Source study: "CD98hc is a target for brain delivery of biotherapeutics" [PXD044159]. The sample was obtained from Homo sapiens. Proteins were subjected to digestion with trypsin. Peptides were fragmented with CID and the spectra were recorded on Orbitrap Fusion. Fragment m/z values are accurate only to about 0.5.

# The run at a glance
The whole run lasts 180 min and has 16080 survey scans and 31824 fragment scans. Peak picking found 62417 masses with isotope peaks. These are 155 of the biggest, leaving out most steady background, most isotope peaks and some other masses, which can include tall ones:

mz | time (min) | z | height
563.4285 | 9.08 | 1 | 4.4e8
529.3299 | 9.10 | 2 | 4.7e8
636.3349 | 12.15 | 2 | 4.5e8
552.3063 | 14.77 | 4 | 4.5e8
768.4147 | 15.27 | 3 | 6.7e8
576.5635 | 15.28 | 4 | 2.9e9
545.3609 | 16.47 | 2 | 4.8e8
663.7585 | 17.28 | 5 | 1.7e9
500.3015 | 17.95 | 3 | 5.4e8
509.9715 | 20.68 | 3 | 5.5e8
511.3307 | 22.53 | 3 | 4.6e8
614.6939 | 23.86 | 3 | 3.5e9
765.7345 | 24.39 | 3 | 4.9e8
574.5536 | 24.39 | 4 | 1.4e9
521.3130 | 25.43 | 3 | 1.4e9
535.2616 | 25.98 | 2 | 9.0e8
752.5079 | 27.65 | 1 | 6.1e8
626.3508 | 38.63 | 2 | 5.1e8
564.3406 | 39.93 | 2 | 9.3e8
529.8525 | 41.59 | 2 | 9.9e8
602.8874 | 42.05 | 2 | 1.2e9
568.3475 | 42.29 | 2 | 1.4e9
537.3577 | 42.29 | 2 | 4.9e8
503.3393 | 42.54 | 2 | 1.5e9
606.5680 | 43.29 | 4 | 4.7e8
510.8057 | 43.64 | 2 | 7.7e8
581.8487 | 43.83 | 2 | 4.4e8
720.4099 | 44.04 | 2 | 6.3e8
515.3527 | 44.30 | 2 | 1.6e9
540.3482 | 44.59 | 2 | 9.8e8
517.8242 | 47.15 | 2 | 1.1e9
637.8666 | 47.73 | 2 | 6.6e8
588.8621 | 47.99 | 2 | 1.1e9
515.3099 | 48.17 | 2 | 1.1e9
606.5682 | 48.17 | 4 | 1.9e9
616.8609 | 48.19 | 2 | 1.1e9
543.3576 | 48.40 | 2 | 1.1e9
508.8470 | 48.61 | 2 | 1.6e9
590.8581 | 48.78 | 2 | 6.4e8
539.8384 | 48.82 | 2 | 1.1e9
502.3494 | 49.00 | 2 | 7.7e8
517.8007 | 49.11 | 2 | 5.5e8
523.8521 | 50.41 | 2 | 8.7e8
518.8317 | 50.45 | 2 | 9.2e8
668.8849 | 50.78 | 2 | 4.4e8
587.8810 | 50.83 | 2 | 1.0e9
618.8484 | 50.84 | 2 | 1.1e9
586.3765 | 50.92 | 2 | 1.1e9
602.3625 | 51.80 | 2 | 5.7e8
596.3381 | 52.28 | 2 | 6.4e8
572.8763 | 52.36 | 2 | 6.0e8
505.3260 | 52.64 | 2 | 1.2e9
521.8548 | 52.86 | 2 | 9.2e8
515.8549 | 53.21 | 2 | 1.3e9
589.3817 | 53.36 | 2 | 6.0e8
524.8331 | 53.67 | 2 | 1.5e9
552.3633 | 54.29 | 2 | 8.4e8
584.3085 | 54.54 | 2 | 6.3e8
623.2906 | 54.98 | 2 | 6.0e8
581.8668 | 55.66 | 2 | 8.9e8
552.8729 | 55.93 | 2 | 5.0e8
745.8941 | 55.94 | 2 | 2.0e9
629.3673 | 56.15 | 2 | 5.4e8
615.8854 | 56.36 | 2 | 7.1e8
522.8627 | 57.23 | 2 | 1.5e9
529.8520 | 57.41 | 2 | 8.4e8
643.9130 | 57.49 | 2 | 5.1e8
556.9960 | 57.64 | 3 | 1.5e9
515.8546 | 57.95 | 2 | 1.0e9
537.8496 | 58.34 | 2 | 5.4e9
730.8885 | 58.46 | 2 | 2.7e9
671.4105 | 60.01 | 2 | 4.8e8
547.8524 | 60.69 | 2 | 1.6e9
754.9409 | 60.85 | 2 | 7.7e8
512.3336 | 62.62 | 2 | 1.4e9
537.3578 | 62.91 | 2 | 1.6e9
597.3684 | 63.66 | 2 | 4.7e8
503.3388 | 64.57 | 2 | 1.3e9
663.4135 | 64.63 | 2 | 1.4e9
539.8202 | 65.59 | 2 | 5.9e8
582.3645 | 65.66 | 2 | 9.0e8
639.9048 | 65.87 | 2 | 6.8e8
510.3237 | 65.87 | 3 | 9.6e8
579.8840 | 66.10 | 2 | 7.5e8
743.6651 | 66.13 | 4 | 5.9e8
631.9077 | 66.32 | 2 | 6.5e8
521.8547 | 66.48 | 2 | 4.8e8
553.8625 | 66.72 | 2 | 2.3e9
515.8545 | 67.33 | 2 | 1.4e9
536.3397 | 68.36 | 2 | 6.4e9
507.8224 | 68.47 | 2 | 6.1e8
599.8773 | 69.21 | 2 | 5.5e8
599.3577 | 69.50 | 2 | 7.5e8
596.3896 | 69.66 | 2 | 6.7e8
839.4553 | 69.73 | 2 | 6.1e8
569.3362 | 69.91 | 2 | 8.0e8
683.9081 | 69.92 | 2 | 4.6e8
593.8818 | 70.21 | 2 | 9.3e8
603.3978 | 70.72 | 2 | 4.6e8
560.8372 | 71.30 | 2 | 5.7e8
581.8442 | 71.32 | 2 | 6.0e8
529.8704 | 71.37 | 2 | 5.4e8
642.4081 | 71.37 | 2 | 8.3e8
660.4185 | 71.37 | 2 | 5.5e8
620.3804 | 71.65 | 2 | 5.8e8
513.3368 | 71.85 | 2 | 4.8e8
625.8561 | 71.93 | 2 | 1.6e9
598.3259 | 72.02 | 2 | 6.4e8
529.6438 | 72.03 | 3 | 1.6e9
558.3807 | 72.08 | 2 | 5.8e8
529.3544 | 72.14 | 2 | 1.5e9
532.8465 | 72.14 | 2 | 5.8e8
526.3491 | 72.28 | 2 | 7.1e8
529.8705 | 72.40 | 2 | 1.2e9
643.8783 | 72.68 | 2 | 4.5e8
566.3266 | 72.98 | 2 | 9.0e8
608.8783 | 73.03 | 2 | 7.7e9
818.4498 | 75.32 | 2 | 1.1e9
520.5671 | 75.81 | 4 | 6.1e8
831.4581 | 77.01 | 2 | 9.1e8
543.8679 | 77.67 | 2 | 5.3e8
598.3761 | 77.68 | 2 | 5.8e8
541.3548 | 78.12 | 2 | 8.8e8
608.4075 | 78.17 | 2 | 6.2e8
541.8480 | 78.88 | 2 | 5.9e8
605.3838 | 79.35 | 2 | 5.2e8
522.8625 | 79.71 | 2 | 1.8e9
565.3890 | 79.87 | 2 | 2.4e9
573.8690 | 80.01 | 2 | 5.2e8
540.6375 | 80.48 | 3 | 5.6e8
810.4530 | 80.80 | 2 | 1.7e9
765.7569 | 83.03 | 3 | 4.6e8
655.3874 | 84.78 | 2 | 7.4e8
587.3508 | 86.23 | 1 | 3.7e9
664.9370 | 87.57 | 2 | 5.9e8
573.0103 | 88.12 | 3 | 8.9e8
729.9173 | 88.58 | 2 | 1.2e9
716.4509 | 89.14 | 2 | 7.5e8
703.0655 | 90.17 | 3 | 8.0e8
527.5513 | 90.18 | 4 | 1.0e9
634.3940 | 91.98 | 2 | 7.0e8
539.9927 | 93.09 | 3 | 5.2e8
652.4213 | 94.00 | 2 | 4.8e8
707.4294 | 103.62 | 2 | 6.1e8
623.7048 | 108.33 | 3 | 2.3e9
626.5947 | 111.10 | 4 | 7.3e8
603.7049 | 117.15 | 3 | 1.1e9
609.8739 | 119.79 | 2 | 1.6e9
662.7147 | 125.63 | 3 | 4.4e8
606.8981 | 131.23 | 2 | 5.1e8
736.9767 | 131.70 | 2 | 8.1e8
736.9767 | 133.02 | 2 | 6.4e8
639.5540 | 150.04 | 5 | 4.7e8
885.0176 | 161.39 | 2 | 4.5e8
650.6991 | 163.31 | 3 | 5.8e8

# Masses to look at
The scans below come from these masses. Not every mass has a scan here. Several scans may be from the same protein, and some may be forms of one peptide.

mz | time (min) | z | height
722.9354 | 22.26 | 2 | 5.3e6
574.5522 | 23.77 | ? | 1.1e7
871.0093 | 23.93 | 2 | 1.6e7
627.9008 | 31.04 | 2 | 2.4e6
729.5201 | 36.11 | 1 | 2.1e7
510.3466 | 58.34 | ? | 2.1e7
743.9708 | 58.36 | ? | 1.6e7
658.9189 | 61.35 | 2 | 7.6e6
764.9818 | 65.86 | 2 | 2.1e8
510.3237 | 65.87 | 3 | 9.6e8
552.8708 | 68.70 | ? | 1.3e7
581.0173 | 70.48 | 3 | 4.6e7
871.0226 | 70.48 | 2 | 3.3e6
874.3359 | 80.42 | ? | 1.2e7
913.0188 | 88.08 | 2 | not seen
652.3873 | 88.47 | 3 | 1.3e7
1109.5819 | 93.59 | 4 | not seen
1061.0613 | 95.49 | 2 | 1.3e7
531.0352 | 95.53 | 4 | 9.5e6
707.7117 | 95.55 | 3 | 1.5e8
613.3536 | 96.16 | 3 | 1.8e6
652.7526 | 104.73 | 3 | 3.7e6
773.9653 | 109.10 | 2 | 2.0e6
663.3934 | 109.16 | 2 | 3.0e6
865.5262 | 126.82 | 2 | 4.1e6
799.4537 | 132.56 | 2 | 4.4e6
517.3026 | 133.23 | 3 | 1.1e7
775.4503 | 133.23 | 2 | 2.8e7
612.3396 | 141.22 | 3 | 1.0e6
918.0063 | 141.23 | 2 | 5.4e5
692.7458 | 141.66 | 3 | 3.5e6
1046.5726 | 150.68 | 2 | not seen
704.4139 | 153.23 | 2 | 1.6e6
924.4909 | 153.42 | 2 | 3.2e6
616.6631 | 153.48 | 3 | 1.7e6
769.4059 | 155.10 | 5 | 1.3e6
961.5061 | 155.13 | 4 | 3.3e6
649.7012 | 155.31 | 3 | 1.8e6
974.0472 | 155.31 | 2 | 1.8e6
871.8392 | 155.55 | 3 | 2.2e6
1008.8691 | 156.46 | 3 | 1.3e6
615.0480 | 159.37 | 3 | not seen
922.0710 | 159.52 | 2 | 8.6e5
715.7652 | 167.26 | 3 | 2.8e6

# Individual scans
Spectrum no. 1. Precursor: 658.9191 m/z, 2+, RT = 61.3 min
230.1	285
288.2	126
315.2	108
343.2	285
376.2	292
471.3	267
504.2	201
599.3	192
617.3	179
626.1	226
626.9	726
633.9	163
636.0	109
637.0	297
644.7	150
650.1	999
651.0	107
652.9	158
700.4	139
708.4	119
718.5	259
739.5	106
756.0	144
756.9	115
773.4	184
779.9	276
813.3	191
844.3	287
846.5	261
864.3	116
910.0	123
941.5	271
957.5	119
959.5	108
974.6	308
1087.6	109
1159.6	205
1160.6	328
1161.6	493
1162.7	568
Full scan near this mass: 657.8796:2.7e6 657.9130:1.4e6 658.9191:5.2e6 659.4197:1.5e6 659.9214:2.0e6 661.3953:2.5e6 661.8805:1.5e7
Assignment: (+229.16)-LQQTLQK(+229.16) - very strong, 99%
Source protein: Liprin-alpha-3 (PPFIA3, O75145)
Fragment annotation: 650.1 p-H2O++, 974.6 y6, 376.2 y1, 343.2 b1, 941.5 b6, 471.3 b2, 846.5 y5, 718.5 y4, 504.2 y2, 599.3 b3, 813.3 b5, 617.3 y3, 700.4 b4 or y4-H2O, 957.5 y6-NH3, 315.2 a1

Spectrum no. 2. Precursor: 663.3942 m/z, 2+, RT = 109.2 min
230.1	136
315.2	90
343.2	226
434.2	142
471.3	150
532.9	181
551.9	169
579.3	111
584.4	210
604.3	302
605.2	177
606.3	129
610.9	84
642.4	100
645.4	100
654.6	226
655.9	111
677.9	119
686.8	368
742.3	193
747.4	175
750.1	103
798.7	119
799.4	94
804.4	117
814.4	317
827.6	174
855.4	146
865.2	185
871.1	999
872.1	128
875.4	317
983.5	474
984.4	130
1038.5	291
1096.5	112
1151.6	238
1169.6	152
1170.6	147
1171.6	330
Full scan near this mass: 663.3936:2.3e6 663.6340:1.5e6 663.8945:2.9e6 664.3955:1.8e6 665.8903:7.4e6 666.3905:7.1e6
Assignment: (+229.16)-IQLYGAYLR - very strong, 99%
Source protein: Seipin (BSCL2, Q96G97)
Fragment annotation: 983.5 y8, 875.4 b6, 1038.5 b7, 1151.6 b8, 343.2 b1, 654.6 p-H2O++, 584.4 b3, 742.3 y6, 747.4 b4, 471.3 b2, 855.4 y7, 434.2 y3-NH3, 984.4 y8 iso1, 804.4 b5, 579.3 y5, 315.2 a1

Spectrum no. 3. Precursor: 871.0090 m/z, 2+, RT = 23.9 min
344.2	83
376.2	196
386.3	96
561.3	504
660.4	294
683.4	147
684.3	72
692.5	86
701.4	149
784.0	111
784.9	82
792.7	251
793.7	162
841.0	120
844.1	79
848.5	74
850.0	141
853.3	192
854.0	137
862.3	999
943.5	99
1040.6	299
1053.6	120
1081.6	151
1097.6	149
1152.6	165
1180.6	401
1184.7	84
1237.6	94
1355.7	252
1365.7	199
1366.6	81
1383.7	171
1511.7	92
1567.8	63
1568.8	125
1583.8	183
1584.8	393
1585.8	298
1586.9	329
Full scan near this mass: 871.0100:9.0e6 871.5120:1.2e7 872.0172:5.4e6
Assignment: (+229.16)-RGNSGPP(+15.99)GIVGQK(+229.16) - moderate, 70% or anything else - very weak, 30%
Source protein: Collagen alpha-3(VI) chain (COL6A3, P12111), if the peptide is right
Fragment annotation: 862.3 p-H2O++, 561.3 y3, 1180.6 b10, 1040.6 y8, 660.4 y4, 1355.7 y12, 1365.7 b12, 376.2 y1, 1152.6 a10, 1081.6 b9, 701.4 b5, 1097.6 y9, 683.4 b5-H2O or b12++, 1053.6 a9, 943.5 y7, 386.3 b1, 1237.6 b11, 1184.7 y10, 1366.6 b12 iso1

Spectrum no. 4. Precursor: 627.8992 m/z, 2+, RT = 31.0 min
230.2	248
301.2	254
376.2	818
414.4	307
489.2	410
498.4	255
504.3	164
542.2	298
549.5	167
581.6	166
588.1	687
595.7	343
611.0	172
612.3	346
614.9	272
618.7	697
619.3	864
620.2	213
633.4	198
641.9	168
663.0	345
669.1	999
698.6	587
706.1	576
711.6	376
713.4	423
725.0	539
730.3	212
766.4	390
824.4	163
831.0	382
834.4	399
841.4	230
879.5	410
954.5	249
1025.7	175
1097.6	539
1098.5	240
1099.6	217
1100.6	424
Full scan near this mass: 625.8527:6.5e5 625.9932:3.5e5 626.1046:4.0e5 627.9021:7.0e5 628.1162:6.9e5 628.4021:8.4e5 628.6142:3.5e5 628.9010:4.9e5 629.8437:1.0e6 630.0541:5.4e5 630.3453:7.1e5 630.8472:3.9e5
Assignment: (+229.16)-ALQSHLK(+229.16) - very strong, 98%
Source protein: CLIP-associating protein 1 (CLASP1, Q7Z460)
Fragment annotation: 619.3 p-H2O++, 376.2 y1, 713.4 y4, 879.5 b6, 766.4 b5, 414.4 b2, 542.2 b3, 301.2 b1, 954.5 y6, 841.4 y5, 824.4 y5-NH3

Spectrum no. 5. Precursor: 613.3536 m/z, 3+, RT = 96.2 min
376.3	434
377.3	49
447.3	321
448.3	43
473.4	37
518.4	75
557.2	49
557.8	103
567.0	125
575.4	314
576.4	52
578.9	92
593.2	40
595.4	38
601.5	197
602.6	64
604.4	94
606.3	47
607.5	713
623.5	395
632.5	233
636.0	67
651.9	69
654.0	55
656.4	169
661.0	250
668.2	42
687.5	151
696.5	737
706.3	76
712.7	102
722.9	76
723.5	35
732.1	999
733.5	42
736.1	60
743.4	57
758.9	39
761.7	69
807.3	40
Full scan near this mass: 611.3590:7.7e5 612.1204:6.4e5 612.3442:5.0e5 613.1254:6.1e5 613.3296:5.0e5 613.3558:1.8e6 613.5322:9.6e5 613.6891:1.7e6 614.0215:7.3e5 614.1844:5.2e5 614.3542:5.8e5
Assignment: (+229.16)-ITLVSSGSGTMGAAK(+229.16) - very strong, 99%
Source protein: Flotillin-1 (FLOT1, O75955)
Fragment annotation: 732.1 b14++, 696.5 b13++, 607.5 p-H2O+++, 376.3 y1, 623.5 b11-H2O++, 447.3 y2, 575.4 y4, 661.0 b12++, 632.5 b11++ or y12-H2O++, 656.4 b4, 687.5 b13-H2O++, 567.0 b10++, 557.8 b10-H2O++, 706.3 y5, 518.4 y3, 743.4 b5, 576.4 y4 iso1, 377.3 y1 iso1, 448.3 y2 iso1

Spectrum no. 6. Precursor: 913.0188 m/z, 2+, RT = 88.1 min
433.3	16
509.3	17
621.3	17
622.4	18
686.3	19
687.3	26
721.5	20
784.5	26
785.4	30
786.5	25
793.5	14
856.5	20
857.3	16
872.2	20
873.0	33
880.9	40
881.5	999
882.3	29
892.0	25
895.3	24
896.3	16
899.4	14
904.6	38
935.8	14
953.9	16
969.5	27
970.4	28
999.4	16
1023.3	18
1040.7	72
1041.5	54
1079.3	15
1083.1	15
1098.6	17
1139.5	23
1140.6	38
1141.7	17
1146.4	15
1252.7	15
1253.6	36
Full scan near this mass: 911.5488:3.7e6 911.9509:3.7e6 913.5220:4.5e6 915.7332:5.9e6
Assignment: (+229.16)-PM(+15.99)VLVAGQYSTGK(+229.16) - moderate, 75% or (+229.16)-P(+15.99)MVLVAGQYSTGK(+229.16) - very weak, 25%
The site of the modification is ambiguous.
Source protein: EH domain-containing protein 2 (EHD2, Q9NZN4)
Fragment annotation (top candidate): 1041.5 b8, 785.4 b5, 969.5 y7, 784.5 y5, 1139.5 y9, 856.5 b6, 621.3 y4, 433.3 y2

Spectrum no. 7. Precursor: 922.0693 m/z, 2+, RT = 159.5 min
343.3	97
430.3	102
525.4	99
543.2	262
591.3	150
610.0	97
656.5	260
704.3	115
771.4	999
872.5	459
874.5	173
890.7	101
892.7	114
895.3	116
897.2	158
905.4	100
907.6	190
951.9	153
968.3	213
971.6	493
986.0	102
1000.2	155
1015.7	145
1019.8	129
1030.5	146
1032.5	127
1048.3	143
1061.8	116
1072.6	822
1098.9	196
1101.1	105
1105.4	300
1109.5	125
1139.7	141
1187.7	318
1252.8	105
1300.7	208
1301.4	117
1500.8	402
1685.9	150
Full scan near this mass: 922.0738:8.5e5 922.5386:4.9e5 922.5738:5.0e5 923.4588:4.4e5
Assignment: (+229.16)-ISIIDTPGILSGAK(+229.16) - very strong, 99%
Source protein: EH domain-containing protein 2 (EHD2, Q9NZN4)
Fragment annotation: 771.4 b5, 1072.6 y9, 971.6 y8, 872.5 b6, 1500.8 y13, 1187.7 y10, 543.2 b3, 656.5 b4, 1300.7 y11, 874.5 y7, 591.3 y4, 1139.7 b9, 704.3 y5, 1252.8 b10, 430.3 b2, 525.4 b3-H2O, 343.3 b1

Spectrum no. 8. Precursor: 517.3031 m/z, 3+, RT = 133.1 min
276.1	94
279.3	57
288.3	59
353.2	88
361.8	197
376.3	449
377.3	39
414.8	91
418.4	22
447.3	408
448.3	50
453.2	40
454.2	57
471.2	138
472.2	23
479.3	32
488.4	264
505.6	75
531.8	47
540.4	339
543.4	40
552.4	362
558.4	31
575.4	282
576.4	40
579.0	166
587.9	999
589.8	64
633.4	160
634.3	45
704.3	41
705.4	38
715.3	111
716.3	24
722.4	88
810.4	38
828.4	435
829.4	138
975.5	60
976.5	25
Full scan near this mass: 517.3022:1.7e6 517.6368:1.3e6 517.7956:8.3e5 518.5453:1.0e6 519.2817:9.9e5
Assignment: QSGVVPFIFQAK(+229.16) - very strong, 99%
Source protein: Collagen alpha-3(VI) chain (COL6A3, P12111)
Fragment annotation: 587.9 b11++, 376.3 y1, 828.4 b8, 447.3 y2, 552.4 b10++, 540.4 y7++, 575.4 y3, 488.4 b9++, 361.8 y4++, 579.0 b11-H2O++, 471.2 b5, 829.4 b8 iso1, 715.3 b7, 276.1 b6-H2O++ or b6-NH3++, 414.8 b8++, 722.4 y4, 589.8 y8++, 975.5 b9, 288.3 y3++, 454.2 b5-NH3, 448.3 y2 iso1, 704.3 y4-H2O, 576.4 y3 iso1, 543.4 b10-H2O++, 453.2 b5-H2O, 377.3 y1 iso1, 810.4 b8-H2O, 479.3 b9-H2O++, 558.4 y3-NH3, 976.5 b9 iso1, 716.3 b7 iso1, 472.2 b5 iso1, 418.4 y5++

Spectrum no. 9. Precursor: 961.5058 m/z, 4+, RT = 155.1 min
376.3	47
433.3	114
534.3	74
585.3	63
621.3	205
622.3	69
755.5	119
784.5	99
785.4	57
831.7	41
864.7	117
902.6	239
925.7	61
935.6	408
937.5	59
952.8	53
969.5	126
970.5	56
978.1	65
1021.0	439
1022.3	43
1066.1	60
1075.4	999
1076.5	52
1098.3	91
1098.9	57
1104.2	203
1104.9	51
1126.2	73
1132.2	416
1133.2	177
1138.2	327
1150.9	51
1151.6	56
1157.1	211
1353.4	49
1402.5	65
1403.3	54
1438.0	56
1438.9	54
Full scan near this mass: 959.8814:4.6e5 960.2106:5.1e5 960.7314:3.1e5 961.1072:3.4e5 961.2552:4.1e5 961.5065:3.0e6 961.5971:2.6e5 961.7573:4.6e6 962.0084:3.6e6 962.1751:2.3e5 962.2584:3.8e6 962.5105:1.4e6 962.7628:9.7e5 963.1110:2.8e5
Assignment: (+229.16)-FGAFHSPALEDADFDGK(+229.16)PMVLVAGQYSTGK(+229.16) - strong, 90%
Source protein: EH domain-containing protein 2 (EHD2, Q9NZN4)
Fragment annotation: 935.6 b22+++, 902.6 b21+++, 621.3 y4, 1104.2 b27+++, 969.5 y7, 755.5 b17+++, 864.7 b20+++, 433.3 y2, 784.5 y5, 534.3 y3, 622.3 y4 iso1, 785.4 y5 iso1, 1438.0 b23++, 970.5 y7 iso1, 376.3 y1

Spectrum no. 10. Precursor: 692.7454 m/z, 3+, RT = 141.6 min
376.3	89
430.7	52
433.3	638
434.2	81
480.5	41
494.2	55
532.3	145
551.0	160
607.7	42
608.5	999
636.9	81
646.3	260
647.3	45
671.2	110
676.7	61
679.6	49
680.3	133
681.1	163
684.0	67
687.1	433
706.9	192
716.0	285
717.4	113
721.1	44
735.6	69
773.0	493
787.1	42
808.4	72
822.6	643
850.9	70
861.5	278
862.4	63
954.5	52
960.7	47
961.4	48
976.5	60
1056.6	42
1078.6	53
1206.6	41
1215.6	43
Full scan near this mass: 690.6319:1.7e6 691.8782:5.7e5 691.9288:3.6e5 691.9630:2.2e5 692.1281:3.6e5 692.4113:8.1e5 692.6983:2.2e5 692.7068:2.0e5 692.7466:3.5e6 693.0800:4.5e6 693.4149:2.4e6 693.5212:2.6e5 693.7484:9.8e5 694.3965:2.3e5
Assignment: (+229.16)-RDIIFLLDGSANVGK(+229.16) - very strong, 99%
Source protein: Collagen alpha-3(VI) chain (COL6A3, P12111)
Fragment annotation: 608.5 b8++, 822.6 b13++, 433.3 y2, 773.0 b12++, 687.1 p-H2O+++, 716.0 b11++, 861.5 y7, 646.3 y4, 706.9 b11-H2O++, 551.0 b7++, 532.3 y3, 680.3 b10++, 717.4 y5, 671.2 b10-H2O++, 376.3 y1, 636.9 b9++, 434.2 y2 iso1, 850.9 b14++, 862.4 y7 iso1, 976.5 y8, 647.3 y4 iso1, 1215.6 b8

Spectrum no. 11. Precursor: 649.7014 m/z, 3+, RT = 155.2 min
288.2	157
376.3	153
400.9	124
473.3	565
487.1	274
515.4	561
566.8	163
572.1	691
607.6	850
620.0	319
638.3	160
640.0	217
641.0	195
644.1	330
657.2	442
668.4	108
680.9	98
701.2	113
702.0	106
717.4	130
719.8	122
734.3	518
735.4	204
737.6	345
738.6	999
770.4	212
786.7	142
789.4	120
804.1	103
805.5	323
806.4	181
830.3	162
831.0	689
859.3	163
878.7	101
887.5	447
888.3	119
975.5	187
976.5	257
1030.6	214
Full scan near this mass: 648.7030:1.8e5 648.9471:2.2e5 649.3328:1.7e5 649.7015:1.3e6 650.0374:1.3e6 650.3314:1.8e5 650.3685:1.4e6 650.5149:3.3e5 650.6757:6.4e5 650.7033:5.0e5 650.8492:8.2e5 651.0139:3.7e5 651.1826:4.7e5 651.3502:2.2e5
Assignment: (+229.16)-LVDGSSALGLANFNAIR - very strong, 99%
Source protein: Collagen alpha-3(VI) chain (COL6A3, P12111)
Fragment annotation: 607.6 b11++, 572.1 b10++, 473.3 y4, 515.4 b9++, 734.3 y6, 887.5 b16++, 737.6 b13++, 644.1 p-H2O+++, 805.5 y7, 620.0 y5, 487.1 b8++, 770.4 b6-H2O, 735.4 y6 iso1, 975.5 y9, 806.4 y7 iso1, 859.3 b7, 830.3 b15++, 288.2 y2, 717.4 y6-NH3, 701.2 b5

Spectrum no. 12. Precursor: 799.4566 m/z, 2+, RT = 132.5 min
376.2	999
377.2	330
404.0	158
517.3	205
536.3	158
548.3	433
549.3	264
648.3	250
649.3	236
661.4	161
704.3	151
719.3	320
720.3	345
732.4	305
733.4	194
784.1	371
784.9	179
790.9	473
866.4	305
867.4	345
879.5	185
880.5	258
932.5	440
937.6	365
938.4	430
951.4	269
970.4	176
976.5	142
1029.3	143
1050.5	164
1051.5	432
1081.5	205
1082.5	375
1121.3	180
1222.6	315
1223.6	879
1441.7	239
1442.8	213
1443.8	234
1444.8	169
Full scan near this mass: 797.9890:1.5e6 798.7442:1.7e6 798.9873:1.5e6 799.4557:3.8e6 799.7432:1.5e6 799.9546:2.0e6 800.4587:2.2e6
Assignment: (+229.16)-SSIMAFAIGN(+0.98)K(+229.16) - very strong, 98%
Source protein: Collagen alpha-3(VI) chain (COL6A3, P12111)
Fragment annotation: 376.2 y1 or a2, 790.9 p-H2O++, 548.3 y3, 937.6 b7, 719.3 b5, 1222.6 b10, 732.4 y5, 866.4 b6, 648.3 b4, 1081.5 y8, 517.3 b3, 879.5 y6, 1050.5 b8, 661.4 y4

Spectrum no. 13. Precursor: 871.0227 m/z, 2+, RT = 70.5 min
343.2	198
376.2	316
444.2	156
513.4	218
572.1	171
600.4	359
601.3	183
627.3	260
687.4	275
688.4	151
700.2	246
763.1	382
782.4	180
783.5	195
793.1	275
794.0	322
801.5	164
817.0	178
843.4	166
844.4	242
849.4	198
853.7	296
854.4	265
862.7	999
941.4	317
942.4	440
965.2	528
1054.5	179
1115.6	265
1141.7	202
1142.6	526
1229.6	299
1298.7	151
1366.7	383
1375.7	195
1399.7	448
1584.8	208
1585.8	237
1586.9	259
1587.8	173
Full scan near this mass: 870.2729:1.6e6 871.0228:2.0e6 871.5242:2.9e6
Assignment: (+229.16)-LTGVSISQVNHK(+229.16) - very strong, 99%
Source protein: Flotillin-1 (FLOT1, O75955)
Fragment annotation: 600.4 b4, 941.4 y6, 376.2 y1, 687.4 b5, 854.4 y5, 627.3 y3, 700.2 y11++, 513.4 y2, 1141.7 y8, 343.2 b1, 601.3 b4 iso1, 782.4 b6-H2O, 1054.5 y7, 444.2 b2, 688.4 b5 iso1

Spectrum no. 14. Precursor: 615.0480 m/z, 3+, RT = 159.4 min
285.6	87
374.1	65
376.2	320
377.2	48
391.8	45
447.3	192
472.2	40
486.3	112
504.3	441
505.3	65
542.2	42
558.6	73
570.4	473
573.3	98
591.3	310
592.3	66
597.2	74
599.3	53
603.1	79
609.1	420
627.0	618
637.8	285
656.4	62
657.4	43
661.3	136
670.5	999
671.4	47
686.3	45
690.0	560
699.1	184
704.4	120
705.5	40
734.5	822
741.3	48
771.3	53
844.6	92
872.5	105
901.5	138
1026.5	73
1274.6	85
The same neutral mass as scan 7, in a different charge state and at about the same time. The peaks in common include that scan's b4, b5, b6, y4 and y5.
Assignment: (+229.16)-ISIIDTPGILSGAK(+229.16) - very strong, 99%
Source protein: EH domain-containing protein 2 (EHD2, Q9NZN4)
Fragment annotation: 670.5 b11++, 734.5 b13++, 627.0 b10++, 690.0 b12-H2O++, 570.4 b9++, 504.3 y3, 609.1 p-H2O+++, 376.2 y1, 591.3 y4, 447.3 y2, 699.1 b12++, 661.3 b11-H2O++, 704.4 y5, 486.3 y8++ or y3-H2O, 872.5 b6, 573.3 y4-H2O, 1026.5 b8, 592.3 y4 iso1, 505.3 y3 iso1, 656.4 b4, 771.3 b5, 377.2 y1 iso1, 686.3 y5-H2O, 705.5 y5 iso1

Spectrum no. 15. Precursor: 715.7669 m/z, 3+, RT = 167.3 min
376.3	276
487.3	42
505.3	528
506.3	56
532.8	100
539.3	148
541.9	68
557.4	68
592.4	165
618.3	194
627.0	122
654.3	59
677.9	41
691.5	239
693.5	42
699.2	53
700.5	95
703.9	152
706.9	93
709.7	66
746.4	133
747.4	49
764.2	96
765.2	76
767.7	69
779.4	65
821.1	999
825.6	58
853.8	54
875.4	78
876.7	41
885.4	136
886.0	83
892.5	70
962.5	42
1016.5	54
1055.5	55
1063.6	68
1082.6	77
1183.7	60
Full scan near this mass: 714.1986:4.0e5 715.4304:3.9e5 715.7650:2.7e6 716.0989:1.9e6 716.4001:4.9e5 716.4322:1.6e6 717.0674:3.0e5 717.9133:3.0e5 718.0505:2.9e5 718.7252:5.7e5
Assignment: (+229.16)-LLTPITTLTSEQIQ(+0.98)K(+229.16) - very strong, 99%
Source protein: Collagen alpha-3(VI) chain (COL6A3, P12111)
Fragment annotation: 821.1 b13++, 505.3 y2, 376.3 y1, 691.5 b11-H2O++, 618.3 y3, 592.4 b9++, 539.3 b3-H2O, 885.4 b14++, 746.4 y4, 627.0 b10-H2O++, 764.2 b12++, 700.5 b11++, 875.4 y5, 1082.6 b8, 557.4 b3, 1063.6 y7, 541.9 b8++, 1183.7 b9, 654.3 b4, 506.3 y2 iso1, 747.4 y4 iso1, 962.5 y6, 487.3 y2-H2O

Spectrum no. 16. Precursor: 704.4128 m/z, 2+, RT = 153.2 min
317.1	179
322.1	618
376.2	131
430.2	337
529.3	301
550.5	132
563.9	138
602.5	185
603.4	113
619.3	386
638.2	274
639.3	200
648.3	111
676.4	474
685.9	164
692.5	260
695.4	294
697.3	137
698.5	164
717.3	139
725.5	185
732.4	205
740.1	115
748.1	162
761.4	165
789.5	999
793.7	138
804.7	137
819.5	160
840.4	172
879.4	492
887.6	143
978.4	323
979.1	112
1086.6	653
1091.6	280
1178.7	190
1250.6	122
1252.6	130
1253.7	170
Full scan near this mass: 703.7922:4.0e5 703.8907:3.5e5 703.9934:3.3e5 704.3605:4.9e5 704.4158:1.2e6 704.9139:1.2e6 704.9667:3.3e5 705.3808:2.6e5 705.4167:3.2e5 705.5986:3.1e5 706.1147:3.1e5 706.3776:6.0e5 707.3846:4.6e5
Assignment: (+229.16)-SLVFIPAEFR - very strong, 99%
Source protein: Collagen alpha-3(VI) chain (COL6A3, P12111)
Fragment annotation: 789.5 b5, 1086.6 b8, 322.1 y2, 879.4 y7, 676.4 b4, 619.3 y5, 430.2 b2, 978.4 y8, 529.3 b3, 695.4 p-H2O++, 1091.6 y9, 732.4 y6, 317.1 b1, 648.3 a4

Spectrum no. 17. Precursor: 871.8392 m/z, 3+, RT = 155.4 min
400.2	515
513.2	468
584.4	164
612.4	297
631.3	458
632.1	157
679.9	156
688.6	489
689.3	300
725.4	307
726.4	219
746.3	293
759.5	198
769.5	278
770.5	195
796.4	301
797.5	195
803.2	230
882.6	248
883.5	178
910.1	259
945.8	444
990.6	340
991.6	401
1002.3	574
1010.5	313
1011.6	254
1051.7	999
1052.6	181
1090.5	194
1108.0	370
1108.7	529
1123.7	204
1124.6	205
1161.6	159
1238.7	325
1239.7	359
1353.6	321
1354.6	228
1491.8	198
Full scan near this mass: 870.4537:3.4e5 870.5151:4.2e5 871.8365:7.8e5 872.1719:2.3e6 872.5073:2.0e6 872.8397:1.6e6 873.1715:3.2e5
Assignment: (+229.16)-QLINALQIN(+0.98)NTAVGHALVLPAGR - weak, 45% or (+229.16)-QLINALQ(+0.98)INNTAVGHALVLPAGR - very weak, 10% or (+229.16)-QLINALQINN(+0.98)TAVGHALVLPAGR - very weak, 5% or (+229.16)-QLIN(+0.98)ALQINNTAVGHALVLPAGR - very weak, 5% or anything else - very weak, 35%
The site of the modification is ambiguous.
Source protein: Collagen alpha-3(VI) chain (COL6A3, P12111), if the peptide is right
Fragment annotation (top candidate): 400.2 y4, 688.6 y14++, 513.2 y5, 631.3 y13++, 1108.0 b19++, 990.6 y10, 1238.7 b9, 1010.5 b7, 725.4 y7, 796.4 y8, 612.4 y6, 746.3 y15++, 769.5 b5, 1011.6 b7 iso1, 882.6 b6, 1123.7 b8, 797.5 y8 iso1, 883.5 b6 iso1, 584.4 b3, 679.9 y14-NH3++ or y14-H2O++

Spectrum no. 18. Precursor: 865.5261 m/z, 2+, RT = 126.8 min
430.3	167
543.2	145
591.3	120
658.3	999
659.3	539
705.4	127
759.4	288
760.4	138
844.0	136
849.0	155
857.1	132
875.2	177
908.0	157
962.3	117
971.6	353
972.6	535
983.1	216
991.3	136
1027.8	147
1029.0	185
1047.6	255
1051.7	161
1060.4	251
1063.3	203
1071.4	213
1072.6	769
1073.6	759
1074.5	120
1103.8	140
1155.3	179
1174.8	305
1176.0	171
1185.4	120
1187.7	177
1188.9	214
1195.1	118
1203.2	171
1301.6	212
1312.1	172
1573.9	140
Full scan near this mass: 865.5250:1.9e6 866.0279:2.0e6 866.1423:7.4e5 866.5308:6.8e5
Against scan 14, this peptide measures about 113.08 Da lighter. Shared peaks include scan 14's y4. Shifted by that mass: that scan's b5 to 658.3 (b4 here), b6 to 759.4 (b5 here).
Assignment: (+229.16)-SIIDTPGILSGAK(+229.16) - weak, 55% or anything else - weak, 45%
Source protein: EH domain-containing protein 2 (EHD2, Q9NZN4), if the peptide is right
Fragment annotation: 658.3 b4, 1072.6 y9, 659.3 b4 iso1, 971.6 y8, 759.4 b5, 1187.7 y10, 430.3 b2, 760.4 b5 iso1, 591.3 y4

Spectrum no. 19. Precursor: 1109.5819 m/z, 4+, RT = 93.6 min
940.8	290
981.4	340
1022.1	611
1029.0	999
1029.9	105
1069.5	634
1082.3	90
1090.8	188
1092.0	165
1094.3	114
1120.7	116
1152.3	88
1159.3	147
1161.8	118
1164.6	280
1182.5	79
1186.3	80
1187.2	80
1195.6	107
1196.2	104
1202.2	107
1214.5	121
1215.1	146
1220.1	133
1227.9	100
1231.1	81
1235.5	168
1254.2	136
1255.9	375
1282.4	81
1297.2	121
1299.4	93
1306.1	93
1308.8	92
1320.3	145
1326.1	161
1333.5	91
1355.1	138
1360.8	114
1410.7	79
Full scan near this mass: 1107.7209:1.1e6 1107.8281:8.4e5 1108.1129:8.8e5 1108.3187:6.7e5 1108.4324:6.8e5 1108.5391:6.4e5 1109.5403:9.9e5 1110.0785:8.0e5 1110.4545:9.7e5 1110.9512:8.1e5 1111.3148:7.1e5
Assignment: unknown

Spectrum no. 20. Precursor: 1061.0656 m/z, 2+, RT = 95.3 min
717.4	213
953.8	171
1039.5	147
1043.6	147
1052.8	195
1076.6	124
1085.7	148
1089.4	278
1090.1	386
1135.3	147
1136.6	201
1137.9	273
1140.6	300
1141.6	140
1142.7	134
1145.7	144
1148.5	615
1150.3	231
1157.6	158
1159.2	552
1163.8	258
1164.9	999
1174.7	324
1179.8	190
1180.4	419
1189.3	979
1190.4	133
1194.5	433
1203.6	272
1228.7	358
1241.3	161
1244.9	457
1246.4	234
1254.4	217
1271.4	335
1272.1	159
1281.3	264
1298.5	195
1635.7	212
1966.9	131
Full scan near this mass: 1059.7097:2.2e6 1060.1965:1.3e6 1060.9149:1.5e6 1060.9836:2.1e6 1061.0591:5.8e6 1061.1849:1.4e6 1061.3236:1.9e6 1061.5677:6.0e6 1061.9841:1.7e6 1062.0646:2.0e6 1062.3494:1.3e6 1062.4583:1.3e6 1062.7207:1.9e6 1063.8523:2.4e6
Assignment: (+229.16)-TRPEFYLNSYMNK(+229.16) - weak, 60% or (+229.16)-QNSNSQSTPGSSGQRK(+229.16) - very weak, 5% or anything else - very weak, 35%
More than one sequence is compatible with the scan.
Source protein: Collagen alpha-3(VI) chain (COL6A3, P12111), if the peptide is right
Fragment annotation (top candidate): 1136.6 b7

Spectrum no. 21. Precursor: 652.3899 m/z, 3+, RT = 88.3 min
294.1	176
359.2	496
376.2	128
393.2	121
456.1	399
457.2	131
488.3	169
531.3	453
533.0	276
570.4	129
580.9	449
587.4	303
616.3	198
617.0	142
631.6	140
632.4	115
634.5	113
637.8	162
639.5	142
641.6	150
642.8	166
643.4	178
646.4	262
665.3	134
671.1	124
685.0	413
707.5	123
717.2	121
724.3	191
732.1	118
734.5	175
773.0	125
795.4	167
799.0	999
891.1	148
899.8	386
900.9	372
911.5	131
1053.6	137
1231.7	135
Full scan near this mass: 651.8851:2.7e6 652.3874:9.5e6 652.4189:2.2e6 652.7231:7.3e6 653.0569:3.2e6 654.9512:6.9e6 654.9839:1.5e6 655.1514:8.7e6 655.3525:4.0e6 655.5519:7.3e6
Assignment: (+229.16)-K(+229.16)PTFEVAHLDLAR - very strong, 99%
Source protein: Antiviral innate immune response effector IFIT1 (IFIT1, P09914)
Fragment annotation: 799.0 b10++, 359.2 y3, 531.3 b5++, 580.9 b6++, 685.0 y12++ or b8++, 587.4 b1 or y5, 533.0 b10+++, 646.4 p-H2O+++, 616.3 b7++, 724.3 y6, 294.1 y5++ or b1++, 795.4 y7, 891.1 b12++, 1231.7 b7, 393.2 b3++

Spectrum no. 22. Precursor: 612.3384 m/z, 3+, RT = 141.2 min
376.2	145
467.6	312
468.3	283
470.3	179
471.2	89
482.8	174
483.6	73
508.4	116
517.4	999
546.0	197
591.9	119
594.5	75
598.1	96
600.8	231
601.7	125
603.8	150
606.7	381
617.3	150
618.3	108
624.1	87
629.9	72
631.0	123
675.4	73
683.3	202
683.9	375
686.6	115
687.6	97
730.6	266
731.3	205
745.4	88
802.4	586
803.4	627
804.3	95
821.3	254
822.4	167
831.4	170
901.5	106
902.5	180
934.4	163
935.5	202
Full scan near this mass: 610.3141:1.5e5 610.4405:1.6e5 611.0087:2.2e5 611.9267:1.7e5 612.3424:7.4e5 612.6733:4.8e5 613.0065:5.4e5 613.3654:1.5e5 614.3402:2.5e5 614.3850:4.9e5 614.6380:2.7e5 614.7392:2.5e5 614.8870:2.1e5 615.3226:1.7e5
Assignment: (+229.16)-FDGSANLVGQFPVVR - very strong, 99%
Source protein: Collagen alpha-3(VI) chain (COL6A3, P12111)
Fragment annotation: 517.4 b8++, 803.4 b6-H2O, 802.4 y7, 606.7 p-H2O+++, 467.6 b7++, 821.3 b6, 600.8 y11++ or b10-H2O++, 683.3 b11++, 546.0 b9++, 470.3 y4, 831.4 b14++, 822.4 b6 iso1, 934.4 b7, 617.3 y5, 901.5 y8, 745.4 y6

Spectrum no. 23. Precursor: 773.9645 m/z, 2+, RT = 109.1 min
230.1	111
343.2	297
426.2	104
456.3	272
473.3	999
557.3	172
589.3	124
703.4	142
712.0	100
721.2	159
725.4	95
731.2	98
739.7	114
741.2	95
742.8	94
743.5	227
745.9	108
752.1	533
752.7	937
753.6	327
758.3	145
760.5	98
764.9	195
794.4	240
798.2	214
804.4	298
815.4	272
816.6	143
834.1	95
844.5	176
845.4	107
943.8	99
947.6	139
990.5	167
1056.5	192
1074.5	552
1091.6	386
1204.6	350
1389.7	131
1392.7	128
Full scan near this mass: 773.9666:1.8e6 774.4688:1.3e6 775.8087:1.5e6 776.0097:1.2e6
Assignment: (+229.16)-IITWTTEPK(+229.16) - very strong, 99%
Source protein: CLIP-associating protein 1 (CLASP1, Q7Z460)
Fragment annotation: 473.3 y2, 1074.5 b7, 1091.6 y7, 1204.6 y8, 804.4 y5, 343.2 b1, 456.3 b2, 743.5 b4, 764.9 p-H2O++, 1056.5 b7-H2O, 844.5 b5, 557.3 b3, 990.5 y6, 703.4 y4, 845.4 b5 iso1, 725.4 b4-H2O

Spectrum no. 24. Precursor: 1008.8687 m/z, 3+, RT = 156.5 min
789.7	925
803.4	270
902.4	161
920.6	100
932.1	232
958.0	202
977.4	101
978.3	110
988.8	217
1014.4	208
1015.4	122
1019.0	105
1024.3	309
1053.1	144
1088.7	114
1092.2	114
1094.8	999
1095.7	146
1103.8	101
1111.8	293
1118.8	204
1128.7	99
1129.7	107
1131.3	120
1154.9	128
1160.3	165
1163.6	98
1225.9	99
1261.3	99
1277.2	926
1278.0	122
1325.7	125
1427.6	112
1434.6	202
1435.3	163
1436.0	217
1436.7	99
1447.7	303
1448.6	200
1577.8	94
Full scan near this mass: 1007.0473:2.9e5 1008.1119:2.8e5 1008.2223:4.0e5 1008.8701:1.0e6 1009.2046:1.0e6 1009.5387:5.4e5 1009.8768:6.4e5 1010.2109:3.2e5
Assignment: (+229.16)-AC(+57.02)NLDVILGFDGSRDQNVFVAQK(+229.16) - strong, 90%
Source protein: Collagen alpha-3(VI) chain (COL6A3, P12111)
Fragment annotation: 789.7 y12++, 1447.7 b11, 1111.8 y18++, 803.4 b5, 932.1 b15++, 1448.6 b11 iso1, 1160.3 y19-H2O++, 902.4 b6, 1053.1 b17++ or y17-H2O++, 920.6 y6 or y14++, 1128.7 b8, 1225.9 y20++ or b20++, 1261.3 b21++, 1577.8 y12

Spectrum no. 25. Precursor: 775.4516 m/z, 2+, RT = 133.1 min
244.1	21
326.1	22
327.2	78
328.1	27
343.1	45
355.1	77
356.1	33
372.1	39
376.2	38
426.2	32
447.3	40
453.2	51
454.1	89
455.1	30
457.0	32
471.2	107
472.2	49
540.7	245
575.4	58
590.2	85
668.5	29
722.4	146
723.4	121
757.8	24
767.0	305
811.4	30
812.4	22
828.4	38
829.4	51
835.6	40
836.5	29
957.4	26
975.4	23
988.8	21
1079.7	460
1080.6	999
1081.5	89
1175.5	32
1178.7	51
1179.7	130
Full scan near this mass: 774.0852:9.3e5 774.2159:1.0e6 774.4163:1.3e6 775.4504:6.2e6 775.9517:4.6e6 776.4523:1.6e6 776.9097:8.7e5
The same neutral mass as scan 8, in a different charge state and at about the same time. Recurring here: that scan's b8, b9, y1, y2, y3, y4, y7++ and y8++.
Assignment: QSGVVPFIFQAK(+229.16) - very strong, 99%
Source protein: Collagen alpha-3(VI) chain (COL6A3, P12111)
Fragment annotation: 1079.7 y7, 540.7 y7++, 722.4 y4, 471.2 b5, 454.1 b5-NH3, 590.2 y8++, 355.1 b4-NH3, 575.4 y3, 453.2 b5-H2O, 1178.7 y8, 835.6 y5, 447.3 y2, 372.1 b4, 376.2 y1, 828.4 b8, 455.1 b5-NH3 iso1, 811.4 b8-NH3, 957.4 b9-H2O, 975.4 b9

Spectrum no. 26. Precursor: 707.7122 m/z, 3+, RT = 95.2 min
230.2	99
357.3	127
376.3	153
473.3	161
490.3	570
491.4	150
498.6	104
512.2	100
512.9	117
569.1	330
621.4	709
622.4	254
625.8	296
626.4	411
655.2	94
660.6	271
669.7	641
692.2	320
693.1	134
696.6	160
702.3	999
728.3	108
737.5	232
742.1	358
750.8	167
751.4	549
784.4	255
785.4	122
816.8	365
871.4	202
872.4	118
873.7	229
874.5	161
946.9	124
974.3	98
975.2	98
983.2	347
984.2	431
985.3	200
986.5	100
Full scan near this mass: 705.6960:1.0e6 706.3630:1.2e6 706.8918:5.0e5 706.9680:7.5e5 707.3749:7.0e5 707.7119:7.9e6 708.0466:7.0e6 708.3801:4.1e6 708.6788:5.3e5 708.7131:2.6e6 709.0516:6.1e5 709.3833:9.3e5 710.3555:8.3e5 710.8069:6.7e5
Assignment: (+229.16)-TRPEFYLNSYMNK(+229.16) - very strong, 99%
Source protein: Collagen alpha-3(VI) chain (COL6A3, P12111)
Fragment annotation: 621.4 y3, 669.7 b9++, 490.3 y2, 816.8 b11++, 742.1 b10-H2O++, 569.1 b7++, 625.8 b8++, 784.4 y4, 622.4 y3 iso1, 873.7 b12++, 871.4 y5, 750.8 b10++, 473.3 y2-NH3, 376.3 y1, 491.4 y2 iso1, 357.3 b4++, 785.4 y4 iso1, 872.4 y5 iso1, 512.2 b6++

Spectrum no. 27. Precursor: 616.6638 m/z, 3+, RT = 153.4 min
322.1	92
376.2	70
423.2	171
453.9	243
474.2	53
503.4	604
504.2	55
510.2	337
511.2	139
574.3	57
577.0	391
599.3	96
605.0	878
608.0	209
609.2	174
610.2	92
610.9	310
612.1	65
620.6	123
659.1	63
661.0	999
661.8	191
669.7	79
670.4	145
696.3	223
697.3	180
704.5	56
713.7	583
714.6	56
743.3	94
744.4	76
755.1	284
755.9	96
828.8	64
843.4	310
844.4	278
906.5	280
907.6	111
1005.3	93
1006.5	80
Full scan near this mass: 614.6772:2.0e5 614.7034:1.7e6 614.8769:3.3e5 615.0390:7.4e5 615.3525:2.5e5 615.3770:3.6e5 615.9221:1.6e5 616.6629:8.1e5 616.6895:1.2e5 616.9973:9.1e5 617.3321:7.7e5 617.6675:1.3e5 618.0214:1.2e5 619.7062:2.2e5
Assignment: (+229.16)-SLSPEYVFSVSTFR - very strong, 99%
Source protein: Collagen alpha-3(VI) chain (COL6A3, P12111)
Fragment annotation: 661.0 b10-H2O++, 503.4 b7++, 713.7 b11++, 577.0 b8++, 510.2 y4, 843.4 y7, 610.9 p-H2O+++, 755.1 b12-H2O++, 906.5 b6, 453.9 b6++, 696.3 y6, 609.2 y5, 423.2 y3, 511.2 y4 iso1, 620.6 b9++, 907.6 b6 iso1, 743.3 b5, 1005.3 b7, 610.2 y5 iso1, 322.1 y2, 669.7 b10++, 704.5 b11-H2O++

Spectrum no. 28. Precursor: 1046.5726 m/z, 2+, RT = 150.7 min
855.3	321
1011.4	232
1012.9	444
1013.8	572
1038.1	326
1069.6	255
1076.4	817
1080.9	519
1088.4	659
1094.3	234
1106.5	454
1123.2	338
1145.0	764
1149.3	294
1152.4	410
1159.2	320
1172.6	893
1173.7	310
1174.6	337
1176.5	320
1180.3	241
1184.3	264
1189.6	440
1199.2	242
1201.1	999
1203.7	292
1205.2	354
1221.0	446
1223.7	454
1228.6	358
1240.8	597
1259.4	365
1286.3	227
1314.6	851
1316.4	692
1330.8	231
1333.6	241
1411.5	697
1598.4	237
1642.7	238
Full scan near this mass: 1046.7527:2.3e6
Assignment: unassigned

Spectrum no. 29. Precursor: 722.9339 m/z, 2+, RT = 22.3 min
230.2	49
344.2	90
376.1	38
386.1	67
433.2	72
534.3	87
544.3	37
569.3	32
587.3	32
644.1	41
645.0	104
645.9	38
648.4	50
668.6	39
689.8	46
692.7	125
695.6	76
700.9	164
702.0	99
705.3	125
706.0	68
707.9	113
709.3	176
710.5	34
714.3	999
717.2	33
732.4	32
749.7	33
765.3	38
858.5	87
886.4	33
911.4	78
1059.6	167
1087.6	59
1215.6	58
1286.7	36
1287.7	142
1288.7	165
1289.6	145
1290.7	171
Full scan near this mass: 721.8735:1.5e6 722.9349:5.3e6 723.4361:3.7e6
Assignment: (+229.16)-RGGSPLNTGK(+229.16) - very strong, 99%
Source protein: Collagen alpha-3(VI) chain (COL6A3, P12111)
Fragment annotation: 714.3 p-H2O++, 1059.6 y9, 858.5 y6, 534.3 y3, 911.4 b7, 433.2 y2, 386.1 b1, 648.4 y4, 376.1 y1, 569.3 b4-H2O, 587.3 b4

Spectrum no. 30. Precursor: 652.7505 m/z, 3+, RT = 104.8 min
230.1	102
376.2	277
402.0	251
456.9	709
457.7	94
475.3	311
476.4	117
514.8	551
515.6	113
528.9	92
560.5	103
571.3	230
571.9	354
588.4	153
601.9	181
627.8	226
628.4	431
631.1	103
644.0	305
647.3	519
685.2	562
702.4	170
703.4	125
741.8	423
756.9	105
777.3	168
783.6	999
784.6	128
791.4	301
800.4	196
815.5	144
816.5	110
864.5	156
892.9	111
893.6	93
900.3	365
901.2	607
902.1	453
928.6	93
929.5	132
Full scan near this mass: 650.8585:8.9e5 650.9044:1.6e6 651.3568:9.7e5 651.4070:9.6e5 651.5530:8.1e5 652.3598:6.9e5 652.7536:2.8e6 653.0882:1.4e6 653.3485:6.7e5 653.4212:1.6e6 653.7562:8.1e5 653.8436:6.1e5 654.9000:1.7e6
Assignment: (+229.16)-QSK(+229.16)PEILNLVK(+229.16) - very strong, 99%
Source protein: Collagen alpha-3(VI) chain (COL6A3, P12111)
Fragment annotation: 685.2 b8++, 514.8 b5++, 741.8 b9++, 475.3 y2, 791.4 b10++, 376.2 y1, 402.0 b3++, 571.3 b6++ or y3-NH3, 627.8 b7++, 800.4 y10++, 702.4 y4, 588.4 y3, 815.5 y5, 476.4 y2 iso1, 756.9 y9++, 928.6 y6

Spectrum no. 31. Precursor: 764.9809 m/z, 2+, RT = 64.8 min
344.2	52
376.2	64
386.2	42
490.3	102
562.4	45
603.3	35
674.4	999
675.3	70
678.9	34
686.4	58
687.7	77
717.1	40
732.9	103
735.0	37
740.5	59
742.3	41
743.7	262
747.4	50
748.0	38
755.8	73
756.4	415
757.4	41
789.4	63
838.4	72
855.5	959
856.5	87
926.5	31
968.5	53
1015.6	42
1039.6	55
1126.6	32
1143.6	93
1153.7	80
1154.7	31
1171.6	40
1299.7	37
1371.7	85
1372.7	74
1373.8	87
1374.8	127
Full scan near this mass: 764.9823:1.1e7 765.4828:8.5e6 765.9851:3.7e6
Assignment: (+229.16)-RQIIDAINK(+229.16) - very strong, 99%
Source protein: Collagen alpha-3(VI) chain (COL6A3, P12111)
Fragment annotation: 674.4 y4, 855.5 b5, 490.3 y2, 1143.6 y8, 856.5 b5 iso1, 1153.7 b8, 755.8 p-H2O++, 838.4 b5-NH3, 675.3 y4 iso1, 376.2 y1, 789.4 y5, 740.5 b4, 1039.6 b7, 386.2 b1, 1015.6 y7, 603.3 y3, 1126.6 y8-NH3, 1154.7 b8 iso1, 926.5 b6

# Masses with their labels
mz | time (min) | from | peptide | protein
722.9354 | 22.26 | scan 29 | (+229.16)-RGGSPLNTGK(+229.16) | COL6A3
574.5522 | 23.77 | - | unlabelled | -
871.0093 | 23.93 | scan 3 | (+229.16)-RGNSGPP(+15.99)GIVGQK(+229.16) (uncertain) | COL6A3, if the peptide is right
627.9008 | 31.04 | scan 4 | (+229.16)-ALQSHLK(+229.16) | CLASP1
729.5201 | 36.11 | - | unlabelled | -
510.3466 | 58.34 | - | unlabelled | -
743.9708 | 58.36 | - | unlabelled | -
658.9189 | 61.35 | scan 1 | (+229.16)-LQQTLQK(+229.16) | PPFIA3
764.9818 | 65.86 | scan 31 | (+229.16)-RQIIDAINK(+229.16) | COL6A3
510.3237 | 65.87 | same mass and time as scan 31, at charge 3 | (+229.16)-RQIIDAINK(+229.16) | COL6A3
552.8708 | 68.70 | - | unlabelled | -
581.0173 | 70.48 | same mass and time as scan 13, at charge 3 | (+229.16)-LTGVSISQVNHK(+229.16) | FLOT1
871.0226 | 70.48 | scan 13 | (+229.16)-LTGVSISQVNHK(+229.16) | FLOT1
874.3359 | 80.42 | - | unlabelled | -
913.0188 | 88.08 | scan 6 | (+229.16)-PM(+15.99)VLVAGQYSTGK(+229.16) (site uncertain) | EHD2
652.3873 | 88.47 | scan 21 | (+229.16)-K(+229.16)PTFEVAHLDLAR | IFIT1
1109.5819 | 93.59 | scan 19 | unlabelled | -
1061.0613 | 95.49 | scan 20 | (+229.16)-TRPEFYLNSYMNK(+229.16) (uncertain) | COL6A3, if the peptide is right
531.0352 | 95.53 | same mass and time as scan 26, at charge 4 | (+229.16)-TRPEFYLNSYMNK(+229.16) | COL6A3
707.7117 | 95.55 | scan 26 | (+229.16)-TRPEFYLNSYMNK(+229.16) | COL6A3
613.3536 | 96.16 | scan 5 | (+229.16)-ITLVSSGSGTMGAAK(+229.16) | FLOT1
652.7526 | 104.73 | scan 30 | (+229.16)-QSK(+229.16)PEILNLVK(+229.16) | COL6A3
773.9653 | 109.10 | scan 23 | (+229.16)-IITWTTEPK(+229.16) | CLASP1
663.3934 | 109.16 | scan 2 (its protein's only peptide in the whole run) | (+229.16)-IQLYGAYLR | BSCL2 (rests on one peptide)
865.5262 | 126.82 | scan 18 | (+229.16)-SIIDTPGILSGAK(+229.16) (uncertain) | EHD2, if the peptide is right
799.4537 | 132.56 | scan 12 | (+229.16)-SSIMAFAIGN(+0.98)K(+229.16) | COL6A3
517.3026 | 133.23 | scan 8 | QSGVVPFIFQAK(+229.16) | COL6A3
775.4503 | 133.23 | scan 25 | QSGVVPFIFQAK(+229.16) | COL6A3
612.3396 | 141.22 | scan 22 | (+229.16)-FDGSANLVGQFPVVR | COL6A3
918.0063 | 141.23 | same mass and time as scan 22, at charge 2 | (+229.16)-FDGSANLVGQFPVVR | COL6A3
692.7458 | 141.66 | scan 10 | (+229.16)-RDIIFLLDGSANVGK(+229.16) | COL6A3
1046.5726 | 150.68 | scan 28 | unlabelled | -
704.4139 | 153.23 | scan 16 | (+229.16)-SLVFIPAEFR | COL6A3
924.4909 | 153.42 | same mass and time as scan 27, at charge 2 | (+229.16)-SLSPEYVFSVSTFR | COL6A3
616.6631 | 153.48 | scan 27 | (+229.16)-SLSPEYVFSVSTFR | COL6A3
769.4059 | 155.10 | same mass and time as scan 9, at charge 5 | (+229.16)-FGAFHSPALEDADFDGK(+229.16)PMVLVAGQYSTGK(+229.16) | EHD2
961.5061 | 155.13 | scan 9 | (+229.16)-FGAFHSPALEDADFDGK(+229.16)PMVLVAGQYSTGK(+229.16) | EHD2
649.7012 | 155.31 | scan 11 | (+229.16)-LVDGSSALGLANFNAIR | COL6A3
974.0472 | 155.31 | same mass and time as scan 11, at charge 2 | (+229.16)-LVDGSSALGLANFNAIR | COL6A3
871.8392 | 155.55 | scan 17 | (+229.16)-QLINALQIN(+0.98)NTAVGHALVLPAGR (only a guess) | COL6A3, if the peptide is right
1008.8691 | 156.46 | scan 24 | (+229.16)-AC(+57.02)NLDVILGFDGSRDQNVFVAQK(+229.16) | COL6A3
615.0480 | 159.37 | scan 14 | (+229.16)-ISIIDTPGILSGAK(+229.16) | EHD2
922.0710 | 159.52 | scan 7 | (+229.16)-ISIIDTPGILSGAK(+229.16) | EHD2
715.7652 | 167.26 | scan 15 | (+229.16)-LLTPITTLTSEQIQ(+0.98)K(+229.16) | COL6A3

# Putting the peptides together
- Scans 4 and 23: 2 peptides of CLIP-associating protein 1 (CLASP1, Q7Z460). These scans cover residues 535-541 and 1027-1035 of its 1538 residues.
- Scans 5 and 13: 2 peptides of Flotillin-1 (FLOT1, O75955). These scans cover residues 378-392 and 411-422 of its 427 residues.
- Scans 6, 7, 9 and 14: 3 peptides of EH domain-containing protein 2 (EHD2, Q9NZN4). These scans cover residues 42-71 and 149-162 of its 543 residues. Scan 18 may belong here too.
- Scans 8, 10, 11, 12, 15, 16, 22, 24, 25, 26, 27, 29, 30 and 31: 13 peptides of Collagen alpha-3(VI) chain (COL6A3, P12111). These scans cover residues 449-465, 575-585, 600-609, 638-652, 842-856, 894-904, 965-976, 1076-1088, 1382-1395, 1404-1418, 1509-1518, 1700-1708 and 1834-1856 of its 3177 residues. Scans 3, 17 and 20 may belong here too.